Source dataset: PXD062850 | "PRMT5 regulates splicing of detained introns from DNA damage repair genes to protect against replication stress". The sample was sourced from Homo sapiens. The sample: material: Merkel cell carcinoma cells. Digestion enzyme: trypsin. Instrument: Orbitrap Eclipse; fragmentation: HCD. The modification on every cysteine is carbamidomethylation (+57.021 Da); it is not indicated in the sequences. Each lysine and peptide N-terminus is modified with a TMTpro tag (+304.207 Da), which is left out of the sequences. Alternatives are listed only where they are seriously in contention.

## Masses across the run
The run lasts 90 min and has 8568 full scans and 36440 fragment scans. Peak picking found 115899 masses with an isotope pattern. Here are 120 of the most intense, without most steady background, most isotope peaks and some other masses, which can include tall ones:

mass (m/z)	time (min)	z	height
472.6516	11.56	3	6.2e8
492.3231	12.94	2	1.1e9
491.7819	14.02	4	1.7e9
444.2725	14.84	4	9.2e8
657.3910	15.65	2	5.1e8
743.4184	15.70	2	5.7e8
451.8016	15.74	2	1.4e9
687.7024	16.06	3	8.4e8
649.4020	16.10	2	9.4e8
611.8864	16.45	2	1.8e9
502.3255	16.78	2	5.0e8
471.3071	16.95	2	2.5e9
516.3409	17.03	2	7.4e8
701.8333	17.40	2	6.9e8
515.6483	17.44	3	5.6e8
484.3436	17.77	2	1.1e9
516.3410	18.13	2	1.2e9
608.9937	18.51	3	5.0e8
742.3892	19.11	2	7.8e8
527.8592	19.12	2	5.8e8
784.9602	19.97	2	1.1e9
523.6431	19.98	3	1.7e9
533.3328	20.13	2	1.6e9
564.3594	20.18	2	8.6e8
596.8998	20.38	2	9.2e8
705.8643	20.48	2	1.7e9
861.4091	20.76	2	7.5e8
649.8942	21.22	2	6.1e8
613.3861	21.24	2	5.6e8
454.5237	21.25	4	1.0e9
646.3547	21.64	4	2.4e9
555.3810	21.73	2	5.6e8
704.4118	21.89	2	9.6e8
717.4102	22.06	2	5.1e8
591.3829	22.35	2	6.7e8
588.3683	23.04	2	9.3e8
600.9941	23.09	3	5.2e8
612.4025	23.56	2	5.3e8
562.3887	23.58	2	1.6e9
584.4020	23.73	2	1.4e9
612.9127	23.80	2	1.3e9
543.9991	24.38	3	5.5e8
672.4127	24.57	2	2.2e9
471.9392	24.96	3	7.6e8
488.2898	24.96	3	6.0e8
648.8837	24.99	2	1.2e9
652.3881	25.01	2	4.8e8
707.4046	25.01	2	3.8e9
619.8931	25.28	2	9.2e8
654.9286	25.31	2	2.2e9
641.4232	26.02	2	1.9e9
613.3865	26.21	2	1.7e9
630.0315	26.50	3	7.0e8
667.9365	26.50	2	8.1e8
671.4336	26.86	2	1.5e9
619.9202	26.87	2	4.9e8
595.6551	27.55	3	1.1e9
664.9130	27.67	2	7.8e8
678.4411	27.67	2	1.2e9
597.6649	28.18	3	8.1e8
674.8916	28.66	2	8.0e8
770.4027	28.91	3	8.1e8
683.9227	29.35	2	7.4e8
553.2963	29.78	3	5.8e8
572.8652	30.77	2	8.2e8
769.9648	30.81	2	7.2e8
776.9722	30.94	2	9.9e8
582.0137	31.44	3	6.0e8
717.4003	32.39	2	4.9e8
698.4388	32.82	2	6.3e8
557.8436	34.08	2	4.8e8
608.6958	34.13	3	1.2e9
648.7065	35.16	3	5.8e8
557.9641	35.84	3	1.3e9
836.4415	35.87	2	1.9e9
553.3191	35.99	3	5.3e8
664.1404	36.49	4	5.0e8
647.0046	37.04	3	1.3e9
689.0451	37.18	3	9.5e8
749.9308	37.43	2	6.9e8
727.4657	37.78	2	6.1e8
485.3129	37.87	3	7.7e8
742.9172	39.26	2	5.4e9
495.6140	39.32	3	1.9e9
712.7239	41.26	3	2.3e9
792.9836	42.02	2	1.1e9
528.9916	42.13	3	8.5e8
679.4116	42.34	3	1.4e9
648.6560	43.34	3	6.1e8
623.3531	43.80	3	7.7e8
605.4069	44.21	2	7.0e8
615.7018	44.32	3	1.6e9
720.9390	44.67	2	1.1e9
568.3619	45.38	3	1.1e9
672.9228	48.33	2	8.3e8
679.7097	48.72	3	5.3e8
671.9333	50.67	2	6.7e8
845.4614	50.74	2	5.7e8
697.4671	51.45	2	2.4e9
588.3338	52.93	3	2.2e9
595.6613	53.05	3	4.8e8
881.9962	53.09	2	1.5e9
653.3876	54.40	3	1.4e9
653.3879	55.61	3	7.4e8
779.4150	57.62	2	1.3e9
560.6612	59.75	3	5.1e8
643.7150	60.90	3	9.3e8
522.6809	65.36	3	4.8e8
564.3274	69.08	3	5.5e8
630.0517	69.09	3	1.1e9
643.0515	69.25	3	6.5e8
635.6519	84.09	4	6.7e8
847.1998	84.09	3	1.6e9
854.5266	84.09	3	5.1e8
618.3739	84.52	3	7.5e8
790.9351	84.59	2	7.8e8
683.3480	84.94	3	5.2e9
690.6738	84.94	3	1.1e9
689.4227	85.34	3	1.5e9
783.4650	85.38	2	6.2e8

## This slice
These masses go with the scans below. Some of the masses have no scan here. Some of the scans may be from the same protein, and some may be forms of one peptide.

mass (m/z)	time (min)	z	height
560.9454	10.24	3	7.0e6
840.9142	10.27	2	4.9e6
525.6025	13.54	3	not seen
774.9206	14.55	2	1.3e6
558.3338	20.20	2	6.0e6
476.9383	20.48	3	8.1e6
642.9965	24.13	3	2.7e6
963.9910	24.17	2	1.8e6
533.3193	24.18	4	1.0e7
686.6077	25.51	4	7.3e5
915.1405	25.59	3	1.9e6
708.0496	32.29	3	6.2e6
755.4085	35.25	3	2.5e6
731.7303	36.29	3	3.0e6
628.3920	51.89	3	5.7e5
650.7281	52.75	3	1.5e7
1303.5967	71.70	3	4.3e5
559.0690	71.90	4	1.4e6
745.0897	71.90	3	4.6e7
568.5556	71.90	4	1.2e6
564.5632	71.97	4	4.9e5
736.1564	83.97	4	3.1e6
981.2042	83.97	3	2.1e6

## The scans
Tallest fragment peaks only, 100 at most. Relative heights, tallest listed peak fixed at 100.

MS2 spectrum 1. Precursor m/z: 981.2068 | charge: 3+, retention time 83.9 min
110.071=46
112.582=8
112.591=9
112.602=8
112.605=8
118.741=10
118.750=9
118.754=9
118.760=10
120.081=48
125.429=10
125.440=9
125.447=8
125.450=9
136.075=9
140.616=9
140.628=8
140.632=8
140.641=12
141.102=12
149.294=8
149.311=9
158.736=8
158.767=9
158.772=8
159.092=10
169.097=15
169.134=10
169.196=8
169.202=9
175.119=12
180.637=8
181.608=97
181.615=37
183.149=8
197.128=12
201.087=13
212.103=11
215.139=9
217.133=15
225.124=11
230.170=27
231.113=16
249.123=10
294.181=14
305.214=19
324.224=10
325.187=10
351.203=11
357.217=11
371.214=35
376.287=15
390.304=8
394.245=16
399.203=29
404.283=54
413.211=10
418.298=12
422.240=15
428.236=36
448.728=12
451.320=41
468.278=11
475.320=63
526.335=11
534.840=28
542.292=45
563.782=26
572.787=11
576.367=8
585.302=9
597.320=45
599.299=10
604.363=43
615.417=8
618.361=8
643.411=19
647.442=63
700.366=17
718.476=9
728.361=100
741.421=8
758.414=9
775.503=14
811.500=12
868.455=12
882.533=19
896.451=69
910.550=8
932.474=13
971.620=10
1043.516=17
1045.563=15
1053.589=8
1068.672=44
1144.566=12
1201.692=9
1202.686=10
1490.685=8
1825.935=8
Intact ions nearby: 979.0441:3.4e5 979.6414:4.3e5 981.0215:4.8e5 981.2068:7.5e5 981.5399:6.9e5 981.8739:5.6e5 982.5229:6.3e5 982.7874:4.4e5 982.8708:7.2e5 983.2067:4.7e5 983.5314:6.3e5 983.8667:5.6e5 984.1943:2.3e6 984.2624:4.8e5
Candidate peptides:
#1 YEMPAFTAELTAPFPPVGAPVK: secure
Protein: Collagen alpha-1(VIII) chain (COL8A1, P27658)
Peak annotations:
m/z 120.081: F immonium
m/z 136.075: Y immonium
m/z 294.181: internal-PPV
m/z 305.214: cleaved tag
m/z 324.224: y3++
m/z 325.187: internal-PVGA
m/z 351.203: internal-PPVG
m/z 422.240: internal-PPVGA
m/z 451.320: y1+
m/z 468.278: b1+
m/z 534.840: y8++
m/z 597.320: b2+
m/z 647.442: y3+
m/z 700.366: a3+
m/z 718.476: y4+
m/z 728.361: b3+
m/z 775.503: y5+
m/z 868.455: a5+
m/z 896.451: b5+
m/z 971.620: y7+
m/z 1043.516: b6+
m/z 1068.672: y8+
m/z 1144.566: b7+

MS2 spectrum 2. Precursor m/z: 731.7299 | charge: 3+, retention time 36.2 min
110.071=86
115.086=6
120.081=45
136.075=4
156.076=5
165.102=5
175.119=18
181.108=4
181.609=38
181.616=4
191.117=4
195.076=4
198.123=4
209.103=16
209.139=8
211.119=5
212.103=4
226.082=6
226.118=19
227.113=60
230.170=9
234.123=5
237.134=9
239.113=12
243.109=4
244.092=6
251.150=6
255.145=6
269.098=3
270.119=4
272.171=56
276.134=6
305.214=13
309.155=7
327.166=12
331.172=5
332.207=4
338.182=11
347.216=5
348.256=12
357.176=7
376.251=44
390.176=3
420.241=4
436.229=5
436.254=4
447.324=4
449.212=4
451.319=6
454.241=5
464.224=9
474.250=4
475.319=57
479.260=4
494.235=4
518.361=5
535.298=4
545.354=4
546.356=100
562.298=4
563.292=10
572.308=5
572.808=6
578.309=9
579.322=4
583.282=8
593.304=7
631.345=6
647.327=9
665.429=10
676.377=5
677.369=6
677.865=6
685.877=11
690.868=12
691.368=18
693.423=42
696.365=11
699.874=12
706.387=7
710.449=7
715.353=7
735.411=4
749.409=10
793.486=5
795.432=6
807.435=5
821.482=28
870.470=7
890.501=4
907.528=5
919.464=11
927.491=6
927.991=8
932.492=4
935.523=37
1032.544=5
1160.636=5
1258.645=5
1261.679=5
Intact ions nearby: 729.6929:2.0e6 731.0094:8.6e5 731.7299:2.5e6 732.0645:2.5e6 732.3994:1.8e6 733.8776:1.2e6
Candidate peptides:
#1 AVAFQNPQTHVIENLHA: secure
Protein: Cytochrome b-c1 complex subunit 2, mitochondrial (UQCRC2, P22695)
Peak annotations:
m/z 110.071: H immonium
m/z 120.081: F immonium
m/z 198.123: internal-PQ-CO
m/z 209.103: y2-H2O+
m/z 209.139: internal-HV-CO
m/z 211.119: internal-TH-CO
m/z 212.103: internal-NP
m/z 226.082: internal-EN-H2O
m/z 226.118: internal-PQ
m/z 227.113: y2+
m/z 237.134: internal-HV
m/z 239.113: internal-TH
m/z 243.109: internal-QN
m/z 244.092: internal-EN
m/z 251.150: internal-LH
m/z 276.134: internal-FQ
m/z 305.214: cleaved tag
m/z 309.155: internal-PQT-H2O
m/z 327.166: internal-PQT
m/z 338.182: internal-THV
m/z 348.256: a1+
m/z 357.176: internal-IEN
m/z 376.251: b1+
m/z 390.176: internal-FQN
m/z 436.229: y4-H2O+
m/z 447.324: a2+
m/z 454.241: y4+
m/z 464.224: internal-PQTH
m/z 475.319: b2+
m/z 479.260: internal-HVIE
m/z 494.235: internal-ENLH
m/z 518.361: a3+
m/z 546.356: b3+
m/z 563.292: internal-PQTHV
m/z 583.282: y5+
m/z 665.429: a4+
m/z 676.377: internal-PQTHVI
m/z 690.868: b10-H2O++
m/z 691.368: b10-H2O++ iso1
m/z 693.423: b4+
m/z 696.365: y6+
m/z 699.874: b10++
m/z 749.409: b11++
m/z 793.486: a5+
m/z 795.432: y7+
m/z 821.482: b5+
m/z 870.470: b13++
m/z 907.528: a6+
m/z 927.491: b14++
m/z 927.991: b14++ iso1
m/z 932.492: y8+
m/z 935.523: b6+
m/z 1160.636: b8+
m/z 1258.645: y11+
m/z 1261.679: b9+

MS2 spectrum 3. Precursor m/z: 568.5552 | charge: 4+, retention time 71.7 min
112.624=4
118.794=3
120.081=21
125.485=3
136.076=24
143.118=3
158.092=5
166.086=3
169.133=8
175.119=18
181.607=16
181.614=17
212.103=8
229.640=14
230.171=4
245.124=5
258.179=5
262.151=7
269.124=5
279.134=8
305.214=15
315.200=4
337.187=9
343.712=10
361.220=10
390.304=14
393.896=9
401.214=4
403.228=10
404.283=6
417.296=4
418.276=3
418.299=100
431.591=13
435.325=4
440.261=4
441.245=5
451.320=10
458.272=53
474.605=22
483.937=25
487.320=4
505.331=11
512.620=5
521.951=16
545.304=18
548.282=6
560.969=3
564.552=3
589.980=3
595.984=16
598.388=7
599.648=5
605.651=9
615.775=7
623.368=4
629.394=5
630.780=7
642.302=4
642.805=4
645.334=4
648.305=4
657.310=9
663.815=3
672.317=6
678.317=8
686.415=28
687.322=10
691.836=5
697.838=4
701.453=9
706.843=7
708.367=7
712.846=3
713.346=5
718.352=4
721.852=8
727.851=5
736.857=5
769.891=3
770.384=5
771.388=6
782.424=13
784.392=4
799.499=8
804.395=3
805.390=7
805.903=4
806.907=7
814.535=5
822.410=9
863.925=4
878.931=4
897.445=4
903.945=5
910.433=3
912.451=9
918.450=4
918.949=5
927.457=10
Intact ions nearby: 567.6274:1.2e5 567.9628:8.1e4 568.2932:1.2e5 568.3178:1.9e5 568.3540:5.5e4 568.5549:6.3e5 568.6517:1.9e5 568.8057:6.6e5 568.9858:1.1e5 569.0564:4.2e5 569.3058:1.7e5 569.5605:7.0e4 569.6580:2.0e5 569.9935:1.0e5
Candidate peptides:
#1 LPNGLVIASLENYSPVSR with a calcium ion in place of two protons (+37.947 Da) (unlocalised): probable
Protein: Cytochrome b-c1 complex subunit 2, mitochondrial (UQCRC2, P22695)
Peak annotations:
m/z 136.076: Y immonium
m/z 158.092: y1-NH3+
m/z 175.119: y1+
m/z 212.103: internal-PN
m/z 229.640: y4++
m/z 245.124: y2-NH3+
m/z 262.151: y2+
m/z 269.124: internal-PNG
m/z 305.214: cleaved tag
m/z 361.220: y3+
m/z 390.304: a1+
m/z 418.299: b1+
m/z 440.261: y4-H2O+
m/z 441.245: y4-NH3+
m/z 458.272: y4+
m/z 545.304: y5+
m/z 629.394: b3+
m/z 630.780: y11++
m/z 678.317: y12-H2O++
m/z 686.415: b4+
m/z 687.322: y12++
m/z 708.367: y6+
m/z 727.851: y13-H2O++
m/z 736.857: y13++
m/z 784.392: y14-H2O++
m/z 799.499: b5+
m/z 804.395: y7-H2O+
m/z 805.390: y7-NH3+
m/z 822.410: y7+
m/z 878.931: y16++
m/z 918.450: y17-H2O++
m/z 918.949: y17-NH3++
m/z 927.457: y17++

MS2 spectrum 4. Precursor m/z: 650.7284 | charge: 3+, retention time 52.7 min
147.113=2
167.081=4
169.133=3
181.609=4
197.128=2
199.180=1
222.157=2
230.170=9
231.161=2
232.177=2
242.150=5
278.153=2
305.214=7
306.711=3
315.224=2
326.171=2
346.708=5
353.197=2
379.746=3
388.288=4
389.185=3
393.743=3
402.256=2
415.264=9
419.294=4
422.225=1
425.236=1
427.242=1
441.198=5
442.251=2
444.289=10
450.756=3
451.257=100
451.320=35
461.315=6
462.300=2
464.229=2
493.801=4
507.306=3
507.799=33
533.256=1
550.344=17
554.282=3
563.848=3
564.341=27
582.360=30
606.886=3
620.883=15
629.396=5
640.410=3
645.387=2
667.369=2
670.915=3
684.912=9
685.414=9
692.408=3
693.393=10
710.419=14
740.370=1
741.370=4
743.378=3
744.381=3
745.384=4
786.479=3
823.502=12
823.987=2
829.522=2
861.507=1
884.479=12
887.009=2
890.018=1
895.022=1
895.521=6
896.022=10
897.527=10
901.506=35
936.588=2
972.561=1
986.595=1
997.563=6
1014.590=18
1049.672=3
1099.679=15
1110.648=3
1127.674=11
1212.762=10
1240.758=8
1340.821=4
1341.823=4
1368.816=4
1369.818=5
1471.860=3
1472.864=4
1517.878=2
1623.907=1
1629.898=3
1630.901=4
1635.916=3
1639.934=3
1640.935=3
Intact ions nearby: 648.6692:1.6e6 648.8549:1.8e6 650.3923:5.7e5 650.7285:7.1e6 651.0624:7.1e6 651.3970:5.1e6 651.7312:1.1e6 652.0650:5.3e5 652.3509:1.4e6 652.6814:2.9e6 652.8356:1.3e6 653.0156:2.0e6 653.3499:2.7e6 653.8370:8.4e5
Candidate peptides:
#1 RPVEDLILQMK: secure
Protein: Probable ATP-dependent RNA helicase DHX37 (DHX37, Q8IY37)
Peak annotations:
m/z 169.133: internal-PV-CO
m/z 197.128: internal-PV
m/z 231.161: b1++
m/z 242.150: internal-LQ
m/z 305.214: cleaved tag
m/z 326.171: internal-PVE
m/z 393.743: b4++
m/z 441.198: internal-PVED
m/z 442.251: b5-H2O++
m/z 451.257: b5++
m/z 451.320: y1+
m/z 461.315: b1+
m/z 507.799: b6++
m/z 554.282: internal-PVEDL
m/z 564.341: b7++
m/z 582.360: y2+
m/z 620.883: b8++
m/z 640.410: b3-NH3+
m/z 667.369: internal-PVEDLI
m/z 684.912: b9++
m/z 685.414: b9++ iso1
m/z 692.408: y3-H2O+
m/z 693.393: y3-NH3+
m/z 710.419: y3+
m/z 786.479: b4+
m/z 823.502: y4+
m/z 884.479: b5-NH3+
m/z 901.506: b5+
m/z 936.588: y5+
m/z 986.595: a6+
m/z 997.563: b6-NH3+
m/z 1014.590: b6+
m/z 1049.672: y6+
m/z 1099.679: a7+
m/z 1110.648: b7-NH3+
m/z 1127.674: b7+
m/z 1212.762: a8+
m/z 1240.758: b8+
m/z 1340.821: a9+
m/z 1341.823: a9+ iso1
m/z 1368.816: b9+
m/z 1369.818: b9+ iso1
m/z 1471.860: y10-H2O+
m/z 1472.864: y10-H2O+ iso1

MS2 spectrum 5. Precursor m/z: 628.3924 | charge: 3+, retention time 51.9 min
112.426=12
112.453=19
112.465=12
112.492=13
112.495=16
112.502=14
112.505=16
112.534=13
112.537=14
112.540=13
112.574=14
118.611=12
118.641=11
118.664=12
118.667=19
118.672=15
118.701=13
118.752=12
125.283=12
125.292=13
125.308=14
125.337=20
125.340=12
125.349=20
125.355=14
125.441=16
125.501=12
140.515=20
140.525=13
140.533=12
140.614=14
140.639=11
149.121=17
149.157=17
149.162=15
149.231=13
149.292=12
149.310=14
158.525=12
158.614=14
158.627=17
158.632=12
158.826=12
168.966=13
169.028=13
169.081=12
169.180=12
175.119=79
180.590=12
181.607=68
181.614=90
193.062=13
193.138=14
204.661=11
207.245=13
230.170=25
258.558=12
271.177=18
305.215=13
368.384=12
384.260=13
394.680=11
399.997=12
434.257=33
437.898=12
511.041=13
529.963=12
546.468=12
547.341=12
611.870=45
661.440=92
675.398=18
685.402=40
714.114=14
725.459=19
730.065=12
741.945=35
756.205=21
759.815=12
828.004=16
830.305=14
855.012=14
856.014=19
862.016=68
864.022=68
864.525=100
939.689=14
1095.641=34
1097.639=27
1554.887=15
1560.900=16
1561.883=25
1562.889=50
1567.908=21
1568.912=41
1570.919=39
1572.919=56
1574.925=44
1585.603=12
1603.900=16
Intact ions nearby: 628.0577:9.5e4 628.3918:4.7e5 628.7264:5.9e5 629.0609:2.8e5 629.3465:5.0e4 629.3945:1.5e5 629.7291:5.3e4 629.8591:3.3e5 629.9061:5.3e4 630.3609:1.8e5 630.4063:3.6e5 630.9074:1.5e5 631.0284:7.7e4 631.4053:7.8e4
Candidate peptides:
#1 EIQKDFLLLR: secure
Protein: Probable ATP-dependent RNA helicase DHX37 (DHX37, Q8IY37)
Peak annotations:
m/z 175.119: y1+
m/z 271.177: y2-NH3+
m/z 305.215: cleaved tag
m/z 384.260: y3-NH3+
m/z 434.257: b1+
m/z 547.341: b2+
m/z 611.870: b5++
m/z 661.440: y5+
m/z 675.398: b3+
m/z 685.402: b6++
m/z 725.459: y9++
m/z 741.945: b7++

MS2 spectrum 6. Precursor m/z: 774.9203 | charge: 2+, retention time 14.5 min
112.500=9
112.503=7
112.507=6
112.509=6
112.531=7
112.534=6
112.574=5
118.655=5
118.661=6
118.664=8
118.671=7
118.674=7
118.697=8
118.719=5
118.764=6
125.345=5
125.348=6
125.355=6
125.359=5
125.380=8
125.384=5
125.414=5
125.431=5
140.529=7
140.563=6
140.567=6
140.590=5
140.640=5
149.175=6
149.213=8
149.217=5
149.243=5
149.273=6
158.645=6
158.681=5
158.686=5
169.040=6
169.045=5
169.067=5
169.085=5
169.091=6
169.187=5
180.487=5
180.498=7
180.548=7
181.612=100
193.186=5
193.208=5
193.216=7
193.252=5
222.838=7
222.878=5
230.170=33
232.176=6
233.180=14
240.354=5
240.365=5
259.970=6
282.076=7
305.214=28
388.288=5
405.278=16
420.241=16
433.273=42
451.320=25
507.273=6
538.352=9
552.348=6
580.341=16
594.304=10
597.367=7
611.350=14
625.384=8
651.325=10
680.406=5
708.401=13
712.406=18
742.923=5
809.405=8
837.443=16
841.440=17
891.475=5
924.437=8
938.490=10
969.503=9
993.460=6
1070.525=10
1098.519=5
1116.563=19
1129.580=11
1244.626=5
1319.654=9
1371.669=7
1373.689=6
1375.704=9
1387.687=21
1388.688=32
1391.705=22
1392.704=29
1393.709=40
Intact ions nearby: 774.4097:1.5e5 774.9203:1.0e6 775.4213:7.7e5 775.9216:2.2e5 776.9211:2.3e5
Candidate peptides:
#1 QFQETCK: secure
Protein: Isoform 2 of Serine/threonine-protein kinase TAO2 (TAOK2, Q9UL54-2)
Peak annotations:
m/z 305.214: cleaved tag
m/z 405.278: a1+
m/z 433.273: b1+
m/z 451.320: y1+
m/z 552.348: a2+
m/z 580.341: b2+
m/z 611.350: y2+
m/z 680.406: a3+
m/z 708.401: b3+
m/z 837.443: b4+
m/z 841.440: y4+
m/z 938.490: b5+
m/z 969.503: y5+
m/z 1070.525: a6+
m/z 1098.519: b6+
m/z 1116.563: y6+

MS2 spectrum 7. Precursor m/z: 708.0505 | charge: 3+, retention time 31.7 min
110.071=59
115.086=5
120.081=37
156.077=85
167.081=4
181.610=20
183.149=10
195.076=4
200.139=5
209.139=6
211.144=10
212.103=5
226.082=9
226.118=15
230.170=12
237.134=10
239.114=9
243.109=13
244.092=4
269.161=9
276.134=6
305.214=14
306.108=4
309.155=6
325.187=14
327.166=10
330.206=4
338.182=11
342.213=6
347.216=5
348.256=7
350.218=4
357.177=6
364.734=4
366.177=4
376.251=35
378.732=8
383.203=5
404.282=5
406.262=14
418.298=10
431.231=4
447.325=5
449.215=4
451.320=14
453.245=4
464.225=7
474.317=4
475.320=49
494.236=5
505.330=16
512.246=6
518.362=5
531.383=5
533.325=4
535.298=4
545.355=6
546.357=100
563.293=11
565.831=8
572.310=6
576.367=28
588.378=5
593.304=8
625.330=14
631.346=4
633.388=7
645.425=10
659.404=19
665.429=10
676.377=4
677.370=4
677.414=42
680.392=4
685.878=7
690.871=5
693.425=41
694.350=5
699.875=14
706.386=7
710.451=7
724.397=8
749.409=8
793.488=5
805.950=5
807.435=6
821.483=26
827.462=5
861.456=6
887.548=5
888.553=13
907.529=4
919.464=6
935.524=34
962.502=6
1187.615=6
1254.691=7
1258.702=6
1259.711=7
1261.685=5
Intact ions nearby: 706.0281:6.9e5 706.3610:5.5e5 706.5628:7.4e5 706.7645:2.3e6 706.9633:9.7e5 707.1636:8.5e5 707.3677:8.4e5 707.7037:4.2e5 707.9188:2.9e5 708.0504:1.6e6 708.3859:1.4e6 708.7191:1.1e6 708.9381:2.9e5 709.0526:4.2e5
Against scan 2, this peptide measures about 71.04 Da lighter. The peaks in common include scan 2's b2+, b3+, b4+, b5+, b6+, b9+, b10++ and b11++. Shifted by that mass: scan 2's y2+ to 156.077 (y1+ here), y4+ to 383.203 (y3+ here), y5+ to 512.246 (y4+ here), y6+ to 625.330 (y5+ here), y7+ to 724.397 (y6+ here).
Candidate peptides:
#1 AVAFQNPQTHVIENLH: secure
Protein: Cytochrome b-c1 complex subunit 2, mitochondrial (UQCRC2, P22695)
Peak annotations:
m/z 110.071: H immonium
m/z 120.081: F immonium
m/z 156.077: y1+
m/z 209.139: internal-HV-CO
m/z 212.103: internal-NP
m/z 226.082: internal-EN-H2O
m/z 226.118: internal-PQ
m/z 237.134: internal-HV
m/z 239.114: internal-TH
m/z 243.109: internal-QN
m/z 244.092: internal-EN
m/z 269.161: y2+
m/z 276.134: internal-FQ
m/z 305.214: cleaved tag
m/z 309.155: internal-PQT-H2O
m/z 327.166: internal-PQT
m/z 338.182: internal-THV
m/z 348.256: a1+
m/z 350.218: internal-HVI
m/z 357.177: internal-IEN
m/z 366.177: y3-NH3+
m/z 376.251: b1+
m/z 383.203: y3+
m/z 431.231: y7++
m/z 447.325: a2+
m/z 464.225: internal-PQTH
m/z 475.320: b2+
m/z 494.236: y4-H2O+
m/z 512.246: y4+
m/z 518.362: a3+
m/z 546.357: b3+
m/z 563.293: internal-PQTHV
m/z 625.330: y5+
m/z 665.429: a4+
m/z 676.377: internal-PQTHVI
m/z 690.871: b10-H2O++
m/z 693.425: b4+
m/z 699.875: b10++
m/z 706.386: y6-H2O+
m/z 724.397: y6+
m/z 749.409: b11++
m/z 793.488: a5+
m/z 805.950: b12++
m/z 821.483: b5+
m/z 861.456: y7+
m/z 907.529: a6+
m/z 935.524: b6+
m/z 962.502: y8+
m/z 1187.615: y10+
m/z 1261.685: b9+

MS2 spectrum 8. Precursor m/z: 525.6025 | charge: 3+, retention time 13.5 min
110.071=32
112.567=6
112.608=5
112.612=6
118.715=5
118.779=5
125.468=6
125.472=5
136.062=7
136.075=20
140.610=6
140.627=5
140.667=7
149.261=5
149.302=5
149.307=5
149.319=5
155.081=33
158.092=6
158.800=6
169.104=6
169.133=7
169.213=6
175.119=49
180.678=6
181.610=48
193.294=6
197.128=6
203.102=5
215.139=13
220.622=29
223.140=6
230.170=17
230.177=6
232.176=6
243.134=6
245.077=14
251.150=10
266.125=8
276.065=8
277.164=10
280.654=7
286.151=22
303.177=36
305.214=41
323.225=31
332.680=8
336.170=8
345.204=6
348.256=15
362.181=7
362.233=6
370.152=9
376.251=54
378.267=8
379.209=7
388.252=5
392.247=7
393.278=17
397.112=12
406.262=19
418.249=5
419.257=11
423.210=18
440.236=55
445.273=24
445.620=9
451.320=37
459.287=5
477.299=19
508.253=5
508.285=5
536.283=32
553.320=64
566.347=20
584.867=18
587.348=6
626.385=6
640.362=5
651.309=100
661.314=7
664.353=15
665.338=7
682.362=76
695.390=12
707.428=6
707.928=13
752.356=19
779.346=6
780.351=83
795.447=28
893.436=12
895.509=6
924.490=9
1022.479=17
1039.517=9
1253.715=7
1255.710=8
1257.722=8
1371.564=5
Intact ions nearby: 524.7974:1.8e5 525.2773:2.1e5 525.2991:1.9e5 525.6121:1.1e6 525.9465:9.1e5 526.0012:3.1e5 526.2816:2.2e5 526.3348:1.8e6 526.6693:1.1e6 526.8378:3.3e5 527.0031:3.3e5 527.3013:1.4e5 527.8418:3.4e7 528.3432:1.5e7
Candidate peptides:
#1 ACDELELHQR: secure
Protein: Zinc finger MYND domain-containing protein 11 (ZMYND11, Q15326)
Peak annotations:
m/z 110.071: H immonium
m/z 158.092: y1-NH3+
m/z 175.119: y1+
m/z 215.139: internal-EL-CO
m/z 220.622: y3++
m/z 243.134: internal-EL
m/z 245.077: internal-DE
m/z 251.150: internal-LH
m/z 266.125: internal-HQ
m/z 276.065: internal-CD
m/z 277.164: y4++
m/z 286.151: y2-NH3+
m/z 303.177: y2+
m/z 305.214: cleaved tag
m/z 332.680: y5-H2O++
m/z 348.256: a1+
m/z 376.251: b1+
m/z 379.209: internal-LHQ
m/z 423.210: y3-NH3+
m/z 440.236: y3+
m/z 508.253: internal-ELHQ
m/z 508.285: a2+
m/z 536.283: b2+
m/z 553.320: y4+
m/z 651.309: b3+
m/z 664.353: y5-H2O+
m/z 665.338: y5-NH3+
m/z 682.362: y5+
m/z 752.356: a4+
m/z 780.351: b4+
m/z 795.447: y6+
m/z 893.436: b5+
m/z 924.490: y7+
m/z 1022.479: b6+
m/z 1039.517: y8+

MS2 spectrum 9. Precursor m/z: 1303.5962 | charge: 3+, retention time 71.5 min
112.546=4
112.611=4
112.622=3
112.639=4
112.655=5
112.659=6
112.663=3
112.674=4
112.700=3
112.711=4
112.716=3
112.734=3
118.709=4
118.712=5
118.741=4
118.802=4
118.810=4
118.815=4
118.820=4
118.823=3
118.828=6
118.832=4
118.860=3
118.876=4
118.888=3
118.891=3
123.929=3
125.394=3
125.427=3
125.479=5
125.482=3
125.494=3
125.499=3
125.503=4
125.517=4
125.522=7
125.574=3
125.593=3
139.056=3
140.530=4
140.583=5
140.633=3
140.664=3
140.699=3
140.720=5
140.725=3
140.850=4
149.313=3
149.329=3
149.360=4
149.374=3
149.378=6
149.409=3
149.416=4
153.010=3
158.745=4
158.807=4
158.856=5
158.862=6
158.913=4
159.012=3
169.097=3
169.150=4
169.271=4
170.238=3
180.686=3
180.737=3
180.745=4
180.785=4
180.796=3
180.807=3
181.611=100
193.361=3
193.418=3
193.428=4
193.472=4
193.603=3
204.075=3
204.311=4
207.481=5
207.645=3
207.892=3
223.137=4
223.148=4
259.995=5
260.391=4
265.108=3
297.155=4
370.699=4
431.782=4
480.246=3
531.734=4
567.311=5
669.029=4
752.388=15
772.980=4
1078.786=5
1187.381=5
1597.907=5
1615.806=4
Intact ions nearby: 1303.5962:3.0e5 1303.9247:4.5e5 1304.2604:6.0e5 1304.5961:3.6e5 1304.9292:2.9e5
Candidate peptides: no reliable match

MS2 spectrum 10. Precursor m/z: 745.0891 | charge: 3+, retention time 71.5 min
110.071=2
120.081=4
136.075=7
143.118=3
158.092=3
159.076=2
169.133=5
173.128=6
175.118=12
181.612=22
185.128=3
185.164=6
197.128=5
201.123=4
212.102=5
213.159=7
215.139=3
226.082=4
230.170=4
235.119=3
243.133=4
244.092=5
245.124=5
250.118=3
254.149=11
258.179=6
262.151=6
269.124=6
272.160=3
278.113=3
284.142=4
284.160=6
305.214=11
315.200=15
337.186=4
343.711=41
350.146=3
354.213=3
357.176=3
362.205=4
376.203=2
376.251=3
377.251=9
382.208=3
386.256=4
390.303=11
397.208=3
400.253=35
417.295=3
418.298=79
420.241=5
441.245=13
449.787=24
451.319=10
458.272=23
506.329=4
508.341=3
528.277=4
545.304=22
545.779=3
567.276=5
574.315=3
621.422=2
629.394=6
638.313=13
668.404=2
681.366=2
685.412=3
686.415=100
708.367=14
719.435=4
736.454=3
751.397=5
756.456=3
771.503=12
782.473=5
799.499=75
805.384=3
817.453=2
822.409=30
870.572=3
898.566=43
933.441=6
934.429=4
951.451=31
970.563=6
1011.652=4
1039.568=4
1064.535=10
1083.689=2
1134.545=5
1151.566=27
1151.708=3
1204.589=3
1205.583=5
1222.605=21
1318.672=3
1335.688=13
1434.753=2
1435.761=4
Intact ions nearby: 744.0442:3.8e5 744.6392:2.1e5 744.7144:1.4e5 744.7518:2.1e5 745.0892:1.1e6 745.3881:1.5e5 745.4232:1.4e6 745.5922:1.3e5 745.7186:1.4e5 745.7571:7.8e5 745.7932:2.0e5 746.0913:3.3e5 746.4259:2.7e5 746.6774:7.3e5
Compared with scan 3, this peptide measures about 37.95 Da lighter. Recurring here: that scan's b4+, b5+, y1+, y2+, y4+, y5+, y6+ and y7+.
Candidate peptides:
#1 LPNGLVIASLENYSPVSR: secure
Protein: Cytochrome b-c1 complex subunit 2, mitochondrial (UQCRC2, P22695)
Peak annotations:
m/z 136.075: Y immonium
m/z 158.092: y1-NH3+
m/z 159.076: internal-AS
m/z 169.133: internal-PV-CO
m/z 173.128: internal-SL-CO
m/z 175.118: y1+
m/z 185.128: internal-IA
m/z 185.164: internal-LV-CO
m/z 197.128: internal-PV
m/z 201.123: internal-SL
m/z 212.102: internal-PN
m/z 213.159: internal-LV
m/z 215.139: internal-LE-CO
m/z 226.082: internal-EN-H2O
m/z 243.133: internal-LE
m/z 244.092: internal-EN
m/z 245.124: y2-NH3+
m/z 250.118: internal-NY-CO
m/z 254.149: internal-IAS-H2O
m/z 262.151: y2+
m/z 269.124: internal-PNG
m/z 272.160: internal-IAS
m/z 278.113: internal-NY
m/z 284.160: internal-SPV
m/z 305.214: cleaved tag
m/z 357.176: internal-LEN
m/z 382.208: internal-PNGL
m/z 390.303: a1+
m/z 418.298: b1+
m/z 441.245: y4-NH3+
m/z 458.272: y4+
m/z 528.277: y5-NH3+
m/z 545.304: y5+
m/z 567.276: y10-H2O++
m/z 629.394: b3+
m/z 668.404: b4-H2O+
m/z 686.415: b4+
m/z 708.367: y6+
m/z 771.503: a5+
m/z 782.473: b5-NH3+
m/z 799.499: b5+
m/z 805.384: y7-NH3+
m/z 822.409: y7+
m/z 870.572: a6+
m/z 898.566: b6+
m/z 933.441: y8-H2O+
m/z 934.429: y8-NH3+
m/z 951.451: y8+
m/z 1011.652: b7+
m/z 1064.535: y9+
m/z 1134.545: y10-NH3+
m/z 1151.566: y10+
m/z 1151.708: b9-H2O+
m/z 1204.589: y11-H2O+
m/z 1205.583: y11-NH3+
m/z 1222.605: y11+
m/z 1318.672: y12-NH3+
m/z 1335.688: y12+
m/z 1434.753: y13+
m/z 1435.761: y13+ iso1

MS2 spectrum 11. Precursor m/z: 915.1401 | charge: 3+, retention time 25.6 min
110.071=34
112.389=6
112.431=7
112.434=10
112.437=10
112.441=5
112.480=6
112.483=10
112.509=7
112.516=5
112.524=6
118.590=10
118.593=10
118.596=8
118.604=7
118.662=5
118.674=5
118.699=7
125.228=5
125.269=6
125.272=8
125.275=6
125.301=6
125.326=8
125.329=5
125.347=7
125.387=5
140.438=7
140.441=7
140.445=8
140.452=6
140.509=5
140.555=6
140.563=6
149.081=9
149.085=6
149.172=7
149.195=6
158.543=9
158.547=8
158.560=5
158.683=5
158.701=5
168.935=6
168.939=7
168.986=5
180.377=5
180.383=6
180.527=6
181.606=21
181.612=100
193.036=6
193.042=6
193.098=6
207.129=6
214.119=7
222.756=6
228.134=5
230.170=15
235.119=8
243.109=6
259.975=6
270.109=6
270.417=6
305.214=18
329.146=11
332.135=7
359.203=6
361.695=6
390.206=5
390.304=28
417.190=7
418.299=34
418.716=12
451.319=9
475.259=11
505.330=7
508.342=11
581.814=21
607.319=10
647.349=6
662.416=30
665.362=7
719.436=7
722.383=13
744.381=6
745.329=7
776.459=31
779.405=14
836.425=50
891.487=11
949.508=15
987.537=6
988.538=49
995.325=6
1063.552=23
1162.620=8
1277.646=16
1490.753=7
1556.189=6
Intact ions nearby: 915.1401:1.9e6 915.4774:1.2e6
Candidate peptides:
#1 ISCGGGINVDVNQHPDGGPGGK: secure
Protein: Zinc finger protein 503 (ZNF503, Q96F45)
Peak annotations:
m/z 110.071: H immonium
m/z 228.134: internal-GGI
m/z 270.109: internal-PDG
m/z 305.214: cleaved tag
m/z 329.146: internal-NVD
m/z 390.304: a1+
m/z 418.299: b1+
m/z 451.319: y1+
m/z 505.330: b2+
m/z 508.342: y2+
m/z 647.349: b3-H2O+
m/z 662.416: y4+
m/z 665.362: b3+
m/z 719.436: y5+
m/z 722.383: b4+
m/z 776.459: y6+
m/z 779.405: b5+
m/z 836.425: b6+
m/z 891.487: y7+
m/z 949.508: b7+
m/z 988.538: y8+
m/z 1063.552: b8+
m/z 1162.620: b9+
m/z 1277.646: b10+
m/z 1490.753: b12+

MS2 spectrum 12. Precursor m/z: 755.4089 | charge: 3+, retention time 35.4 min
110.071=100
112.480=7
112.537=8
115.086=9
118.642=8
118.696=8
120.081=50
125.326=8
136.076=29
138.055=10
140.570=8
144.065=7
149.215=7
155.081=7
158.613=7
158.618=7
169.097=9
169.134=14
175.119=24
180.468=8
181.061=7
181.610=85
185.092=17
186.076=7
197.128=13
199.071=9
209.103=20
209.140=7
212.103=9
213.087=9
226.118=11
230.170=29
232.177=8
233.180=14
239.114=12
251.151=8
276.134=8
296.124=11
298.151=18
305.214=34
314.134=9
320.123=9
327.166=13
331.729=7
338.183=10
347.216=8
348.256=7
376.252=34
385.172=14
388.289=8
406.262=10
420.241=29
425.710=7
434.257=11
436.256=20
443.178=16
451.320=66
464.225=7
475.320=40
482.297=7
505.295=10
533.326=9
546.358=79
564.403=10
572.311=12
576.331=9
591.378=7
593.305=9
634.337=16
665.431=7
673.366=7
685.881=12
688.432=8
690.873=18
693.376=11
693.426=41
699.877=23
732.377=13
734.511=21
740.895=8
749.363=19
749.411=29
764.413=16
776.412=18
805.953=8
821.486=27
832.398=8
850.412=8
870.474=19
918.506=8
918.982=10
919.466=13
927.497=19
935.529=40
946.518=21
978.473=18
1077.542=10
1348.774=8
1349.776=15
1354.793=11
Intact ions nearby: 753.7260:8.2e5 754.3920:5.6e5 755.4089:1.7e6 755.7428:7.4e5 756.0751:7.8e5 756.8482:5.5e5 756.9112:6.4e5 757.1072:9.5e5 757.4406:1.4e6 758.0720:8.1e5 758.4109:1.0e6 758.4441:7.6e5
Against scan 2, this peptide measures about 71.04 Da heavier. Shared peaks include scan 2's b3+, b4+, b5+, b6+, b10++, b11++, b13++ and b14++. Moved by the same mass: scan 2's y2+ to 298.151 (y3+ here).
Candidate peptides:
#1 AVAFQNPQTHVIENLHAA: secure
Protein: Cytochrome b-c1 complex subunit 2, mitochondrial (UQCRC2, P22695)
Peak annotations:
m/z 110.071: H immonium
m/z 120.081: F immonium
m/z 298.151: y3+
m/z 305.214: cleaved tag
m/z 327.166: internal-PQT
m/z 338.183: internal-THV
m/z 348.256: a1+
m/z 376.252: b1+
m/z 464.225: internal-PQTH
m/z 475.320: b2+
m/z 546.358: b3+
m/z 665.431: a4+
m/z 690.873: b10-H2O++
m/z 693.426: b4+
m/z 699.877: b10++
m/z 740.895: b11-NH3++
m/z 749.411: b11++
m/z 805.953: b12++
m/z 821.486: b5+
m/z 870.474: b13++
m/z 918.506: b6-NH3+
m/z 918.982: b14-NH3++
m/z 927.497: b14++
m/z 935.529: b6+

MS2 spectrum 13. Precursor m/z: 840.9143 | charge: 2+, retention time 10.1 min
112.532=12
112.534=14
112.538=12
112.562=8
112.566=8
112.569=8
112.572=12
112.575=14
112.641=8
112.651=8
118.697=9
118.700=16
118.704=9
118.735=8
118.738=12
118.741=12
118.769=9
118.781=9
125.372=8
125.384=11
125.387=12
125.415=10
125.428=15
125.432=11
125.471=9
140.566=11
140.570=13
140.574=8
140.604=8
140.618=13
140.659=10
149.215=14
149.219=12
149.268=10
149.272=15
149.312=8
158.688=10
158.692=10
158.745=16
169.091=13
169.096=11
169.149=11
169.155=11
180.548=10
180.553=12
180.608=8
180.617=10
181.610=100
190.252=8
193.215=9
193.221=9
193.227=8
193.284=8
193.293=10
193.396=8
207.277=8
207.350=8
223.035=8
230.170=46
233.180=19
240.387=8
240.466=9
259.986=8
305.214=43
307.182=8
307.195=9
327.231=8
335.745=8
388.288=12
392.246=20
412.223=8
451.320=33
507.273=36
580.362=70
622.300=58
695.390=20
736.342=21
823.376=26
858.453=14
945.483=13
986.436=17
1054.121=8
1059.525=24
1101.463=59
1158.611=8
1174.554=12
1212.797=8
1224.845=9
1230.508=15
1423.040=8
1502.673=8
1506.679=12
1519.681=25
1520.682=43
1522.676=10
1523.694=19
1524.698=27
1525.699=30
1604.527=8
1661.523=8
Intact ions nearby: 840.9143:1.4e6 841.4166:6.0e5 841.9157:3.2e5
Candidate peptides:
#1 SDDNSYDEK: secure
Protein: Serine--tRNA ligase, cytoplasmic (SARS1, P49591)
Peak annotations:
m/z 305.214: cleaved tag
m/z 392.246: b1+
m/z 451.320: y1+
m/z 507.273: b2+
m/z 580.362: y2+
m/z 622.300: b3+
m/z 695.390: y3+
m/z 736.342: b4+
m/z 823.376: b5+
m/z 858.453: y4+
m/z 945.483: y5+
m/z 986.436: b6+
m/z 1059.525: y6+
m/z 1101.463: b7+
m/z 1174.554: y7+
m/z 1230.508: b8+

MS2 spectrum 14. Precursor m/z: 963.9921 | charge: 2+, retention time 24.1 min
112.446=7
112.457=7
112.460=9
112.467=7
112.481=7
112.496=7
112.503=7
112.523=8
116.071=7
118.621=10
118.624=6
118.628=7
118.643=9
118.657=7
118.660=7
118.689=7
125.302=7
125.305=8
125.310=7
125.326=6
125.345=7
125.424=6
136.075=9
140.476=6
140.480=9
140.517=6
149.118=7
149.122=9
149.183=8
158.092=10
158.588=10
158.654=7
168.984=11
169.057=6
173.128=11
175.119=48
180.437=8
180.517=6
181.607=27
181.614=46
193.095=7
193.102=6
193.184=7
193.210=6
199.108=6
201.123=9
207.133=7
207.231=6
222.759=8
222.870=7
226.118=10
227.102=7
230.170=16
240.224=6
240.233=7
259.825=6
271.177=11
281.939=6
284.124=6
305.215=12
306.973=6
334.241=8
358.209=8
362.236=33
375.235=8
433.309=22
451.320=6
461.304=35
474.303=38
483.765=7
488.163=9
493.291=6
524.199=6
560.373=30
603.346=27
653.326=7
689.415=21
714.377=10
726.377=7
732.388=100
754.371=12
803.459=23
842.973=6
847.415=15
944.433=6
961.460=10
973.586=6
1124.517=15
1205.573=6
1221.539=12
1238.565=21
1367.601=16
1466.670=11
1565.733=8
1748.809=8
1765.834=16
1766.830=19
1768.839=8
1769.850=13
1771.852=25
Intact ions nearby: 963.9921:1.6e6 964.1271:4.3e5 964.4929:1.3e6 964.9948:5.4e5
Candidate peptides:
#1 GVVENYNDEEVSIR: secure
Protein: Ubiquitin carboxyl-terminal hydrolase 1 (USP1, O94782)
Peak annotations:
m/z 136.075: Y immonium
m/z 158.092: y1-NH3+
m/z 173.128: internal-SI-CO
m/z 175.119: y1+
m/z 201.123: internal-SI
m/z 271.177: y2-NH3+
m/z 305.215: cleaved tag
m/z 334.241: a1+
m/z 358.209: y3-NH3+
m/z 362.236: b1+
m/z 375.235: y3+
m/z 433.309: a2+
m/z 461.304: b2+
m/z 474.303: y4+
m/z 488.163: internal-NDEE
m/z 560.373: b3+
m/z 603.346: y5+
m/z 689.415: b4+
m/z 714.377: y6-H2O+
m/z 732.388: y6+
m/z 803.459: b5+
m/z 847.415: y7+
m/z 944.433: y8-NH3+
m/z 961.460: y8+
m/z 1124.517: y9+
m/z 1221.539: y10-NH3+
m/z 1238.565: y10+
m/z 1367.601: y11+
m/z 1466.670: y12+
m/z 1565.733: y13+

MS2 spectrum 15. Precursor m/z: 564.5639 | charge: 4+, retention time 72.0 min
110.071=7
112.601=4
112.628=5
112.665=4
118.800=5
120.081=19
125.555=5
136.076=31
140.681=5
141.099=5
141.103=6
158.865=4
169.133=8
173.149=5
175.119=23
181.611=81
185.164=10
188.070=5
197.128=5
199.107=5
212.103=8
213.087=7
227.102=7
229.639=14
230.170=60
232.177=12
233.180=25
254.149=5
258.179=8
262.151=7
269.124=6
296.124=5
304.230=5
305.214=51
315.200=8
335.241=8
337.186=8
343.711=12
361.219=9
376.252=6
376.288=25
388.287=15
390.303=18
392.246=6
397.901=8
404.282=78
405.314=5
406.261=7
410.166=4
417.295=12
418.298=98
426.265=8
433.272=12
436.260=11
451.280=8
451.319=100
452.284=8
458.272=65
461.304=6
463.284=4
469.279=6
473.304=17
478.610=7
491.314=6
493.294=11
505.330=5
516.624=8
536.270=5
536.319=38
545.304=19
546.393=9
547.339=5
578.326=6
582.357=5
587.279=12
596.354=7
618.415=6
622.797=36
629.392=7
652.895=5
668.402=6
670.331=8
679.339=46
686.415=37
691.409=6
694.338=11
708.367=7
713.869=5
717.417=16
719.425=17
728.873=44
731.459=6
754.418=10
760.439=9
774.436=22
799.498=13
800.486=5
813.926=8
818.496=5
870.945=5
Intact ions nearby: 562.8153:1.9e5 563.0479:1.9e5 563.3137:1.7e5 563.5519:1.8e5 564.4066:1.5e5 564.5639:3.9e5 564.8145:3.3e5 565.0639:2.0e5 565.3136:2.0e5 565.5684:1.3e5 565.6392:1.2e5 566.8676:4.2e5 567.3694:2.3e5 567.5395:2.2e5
Relative to scan 10, the neutral mass is about 21.98 Da heavier. Recurring here: that scan's b3+, b4+, b5+, y1+, y2+, y4+, y5+ and y6+.
Candidate peptides:
#1 LPNGLVIASLENYSPVSR, carrying a sodium ion in place of a proton (+21.982 Da) at an undetermined site: probable
Protein: Cytochrome b-c1 complex subunit 2, mitochondrial (UQCRC2, P22695)
Peak annotations:
m/z 136.076: Y immonium
m/z 175.119: y1+
m/z 229.639: y4++
m/z 262.151: y2+
m/z 269.124: internal-PNG
m/z 305.214: cleaved tag
m/z 361.219: y3+
m/z 390.303: a1+
m/z 418.298: b1+
m/z 458.272: y4+
m/z 545.304: y5+
m/z 587.279: y10++
m/z 622.797: y11++
m/z 629.392: b3+
m/z 668.402: b4-H2O+
m/z 670.331: y12-H2O++
m/z 679.339: y12++
m/z 686.415: b4+
m/z 708.367: y6+
m/z 728.873: y13++
m/z 799.498: b5+
m/z 813.926: y15++
m/z 870.945: y16++

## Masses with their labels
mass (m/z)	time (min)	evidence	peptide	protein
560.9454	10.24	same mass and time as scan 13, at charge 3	SDDNSYDEK	SARS1
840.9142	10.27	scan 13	SDDNSYDEK	SARS1
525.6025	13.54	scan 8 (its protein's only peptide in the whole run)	ACDELELHQR	ZMYND11 (rests on one peptide)
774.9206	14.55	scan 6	QFQETCK	TAOK2
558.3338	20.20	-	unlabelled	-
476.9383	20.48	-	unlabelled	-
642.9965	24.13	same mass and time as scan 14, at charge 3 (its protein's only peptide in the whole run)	GVVENYNDEEVSIR	USP1 (rests on one peptide)
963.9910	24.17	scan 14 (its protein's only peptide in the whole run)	GVVENYNDEEVSIR	USP1 (rests on one peptide)
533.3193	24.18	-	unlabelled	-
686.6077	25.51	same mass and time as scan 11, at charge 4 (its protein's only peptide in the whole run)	ISCGGGINVDVNQHPDGGPGGK	ZNF503 (rests on one peptide)
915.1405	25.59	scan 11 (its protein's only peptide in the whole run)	ISCGGGINVDVNQHPDGGPGGK	ZNF503 (rests on one peptide)
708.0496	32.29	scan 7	AVAFQNPQTHVIENLH	UQCRC2
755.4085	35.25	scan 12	AVAFQNPQTHVIENLHAA	UQCRC2
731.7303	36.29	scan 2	AVAFQNPQTHVIENLHA	UQCRC2
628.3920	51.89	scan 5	EIQKDFLLLR	DHX37
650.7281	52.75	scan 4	RPVEDLILQMK	DHX37
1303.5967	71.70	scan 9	unlabelled	-
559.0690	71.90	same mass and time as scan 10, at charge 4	LPNGLVIASLENYSPVSR	UQCRC2
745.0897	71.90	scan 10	LPNGLVIASLENYSPVSR	UQCRC2
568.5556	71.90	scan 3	LPNGLVIASLENYSPVSR plus a calcium ion in place of two protons (+37.947 Da), site not determined	UQCRC2
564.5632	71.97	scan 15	LPNGLVIASLENYSPVSR with a sodium ion in place of a proton (+21.982 Da); the site is not settled	UQCRC2
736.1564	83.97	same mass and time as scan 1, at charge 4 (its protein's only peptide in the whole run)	YEMPAFTAELTAPFPPVGAPVK	COL8A1 (rests on one peptide)
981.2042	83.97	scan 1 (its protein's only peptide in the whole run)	YEMPAFTAELTAPFPPVGAPVK	COL8A1 (rests on one peptide)

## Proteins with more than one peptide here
- Scans 2, 3, 7, 10, 12 and 15: 4 peptides of Cytochrome b-c1 complex subunit 2, mitochondrial (UQCRC2, P22695). These scans cover residues 43-60 and 163-180 of its 453 residues.
- Scans 4 and 5: 2 peptides of Probable ATP-dependent RNA helicase DHX37 (DHX37, Q8IY37). These scans cover residues 356-365 and 703-713 of its 1157 residues.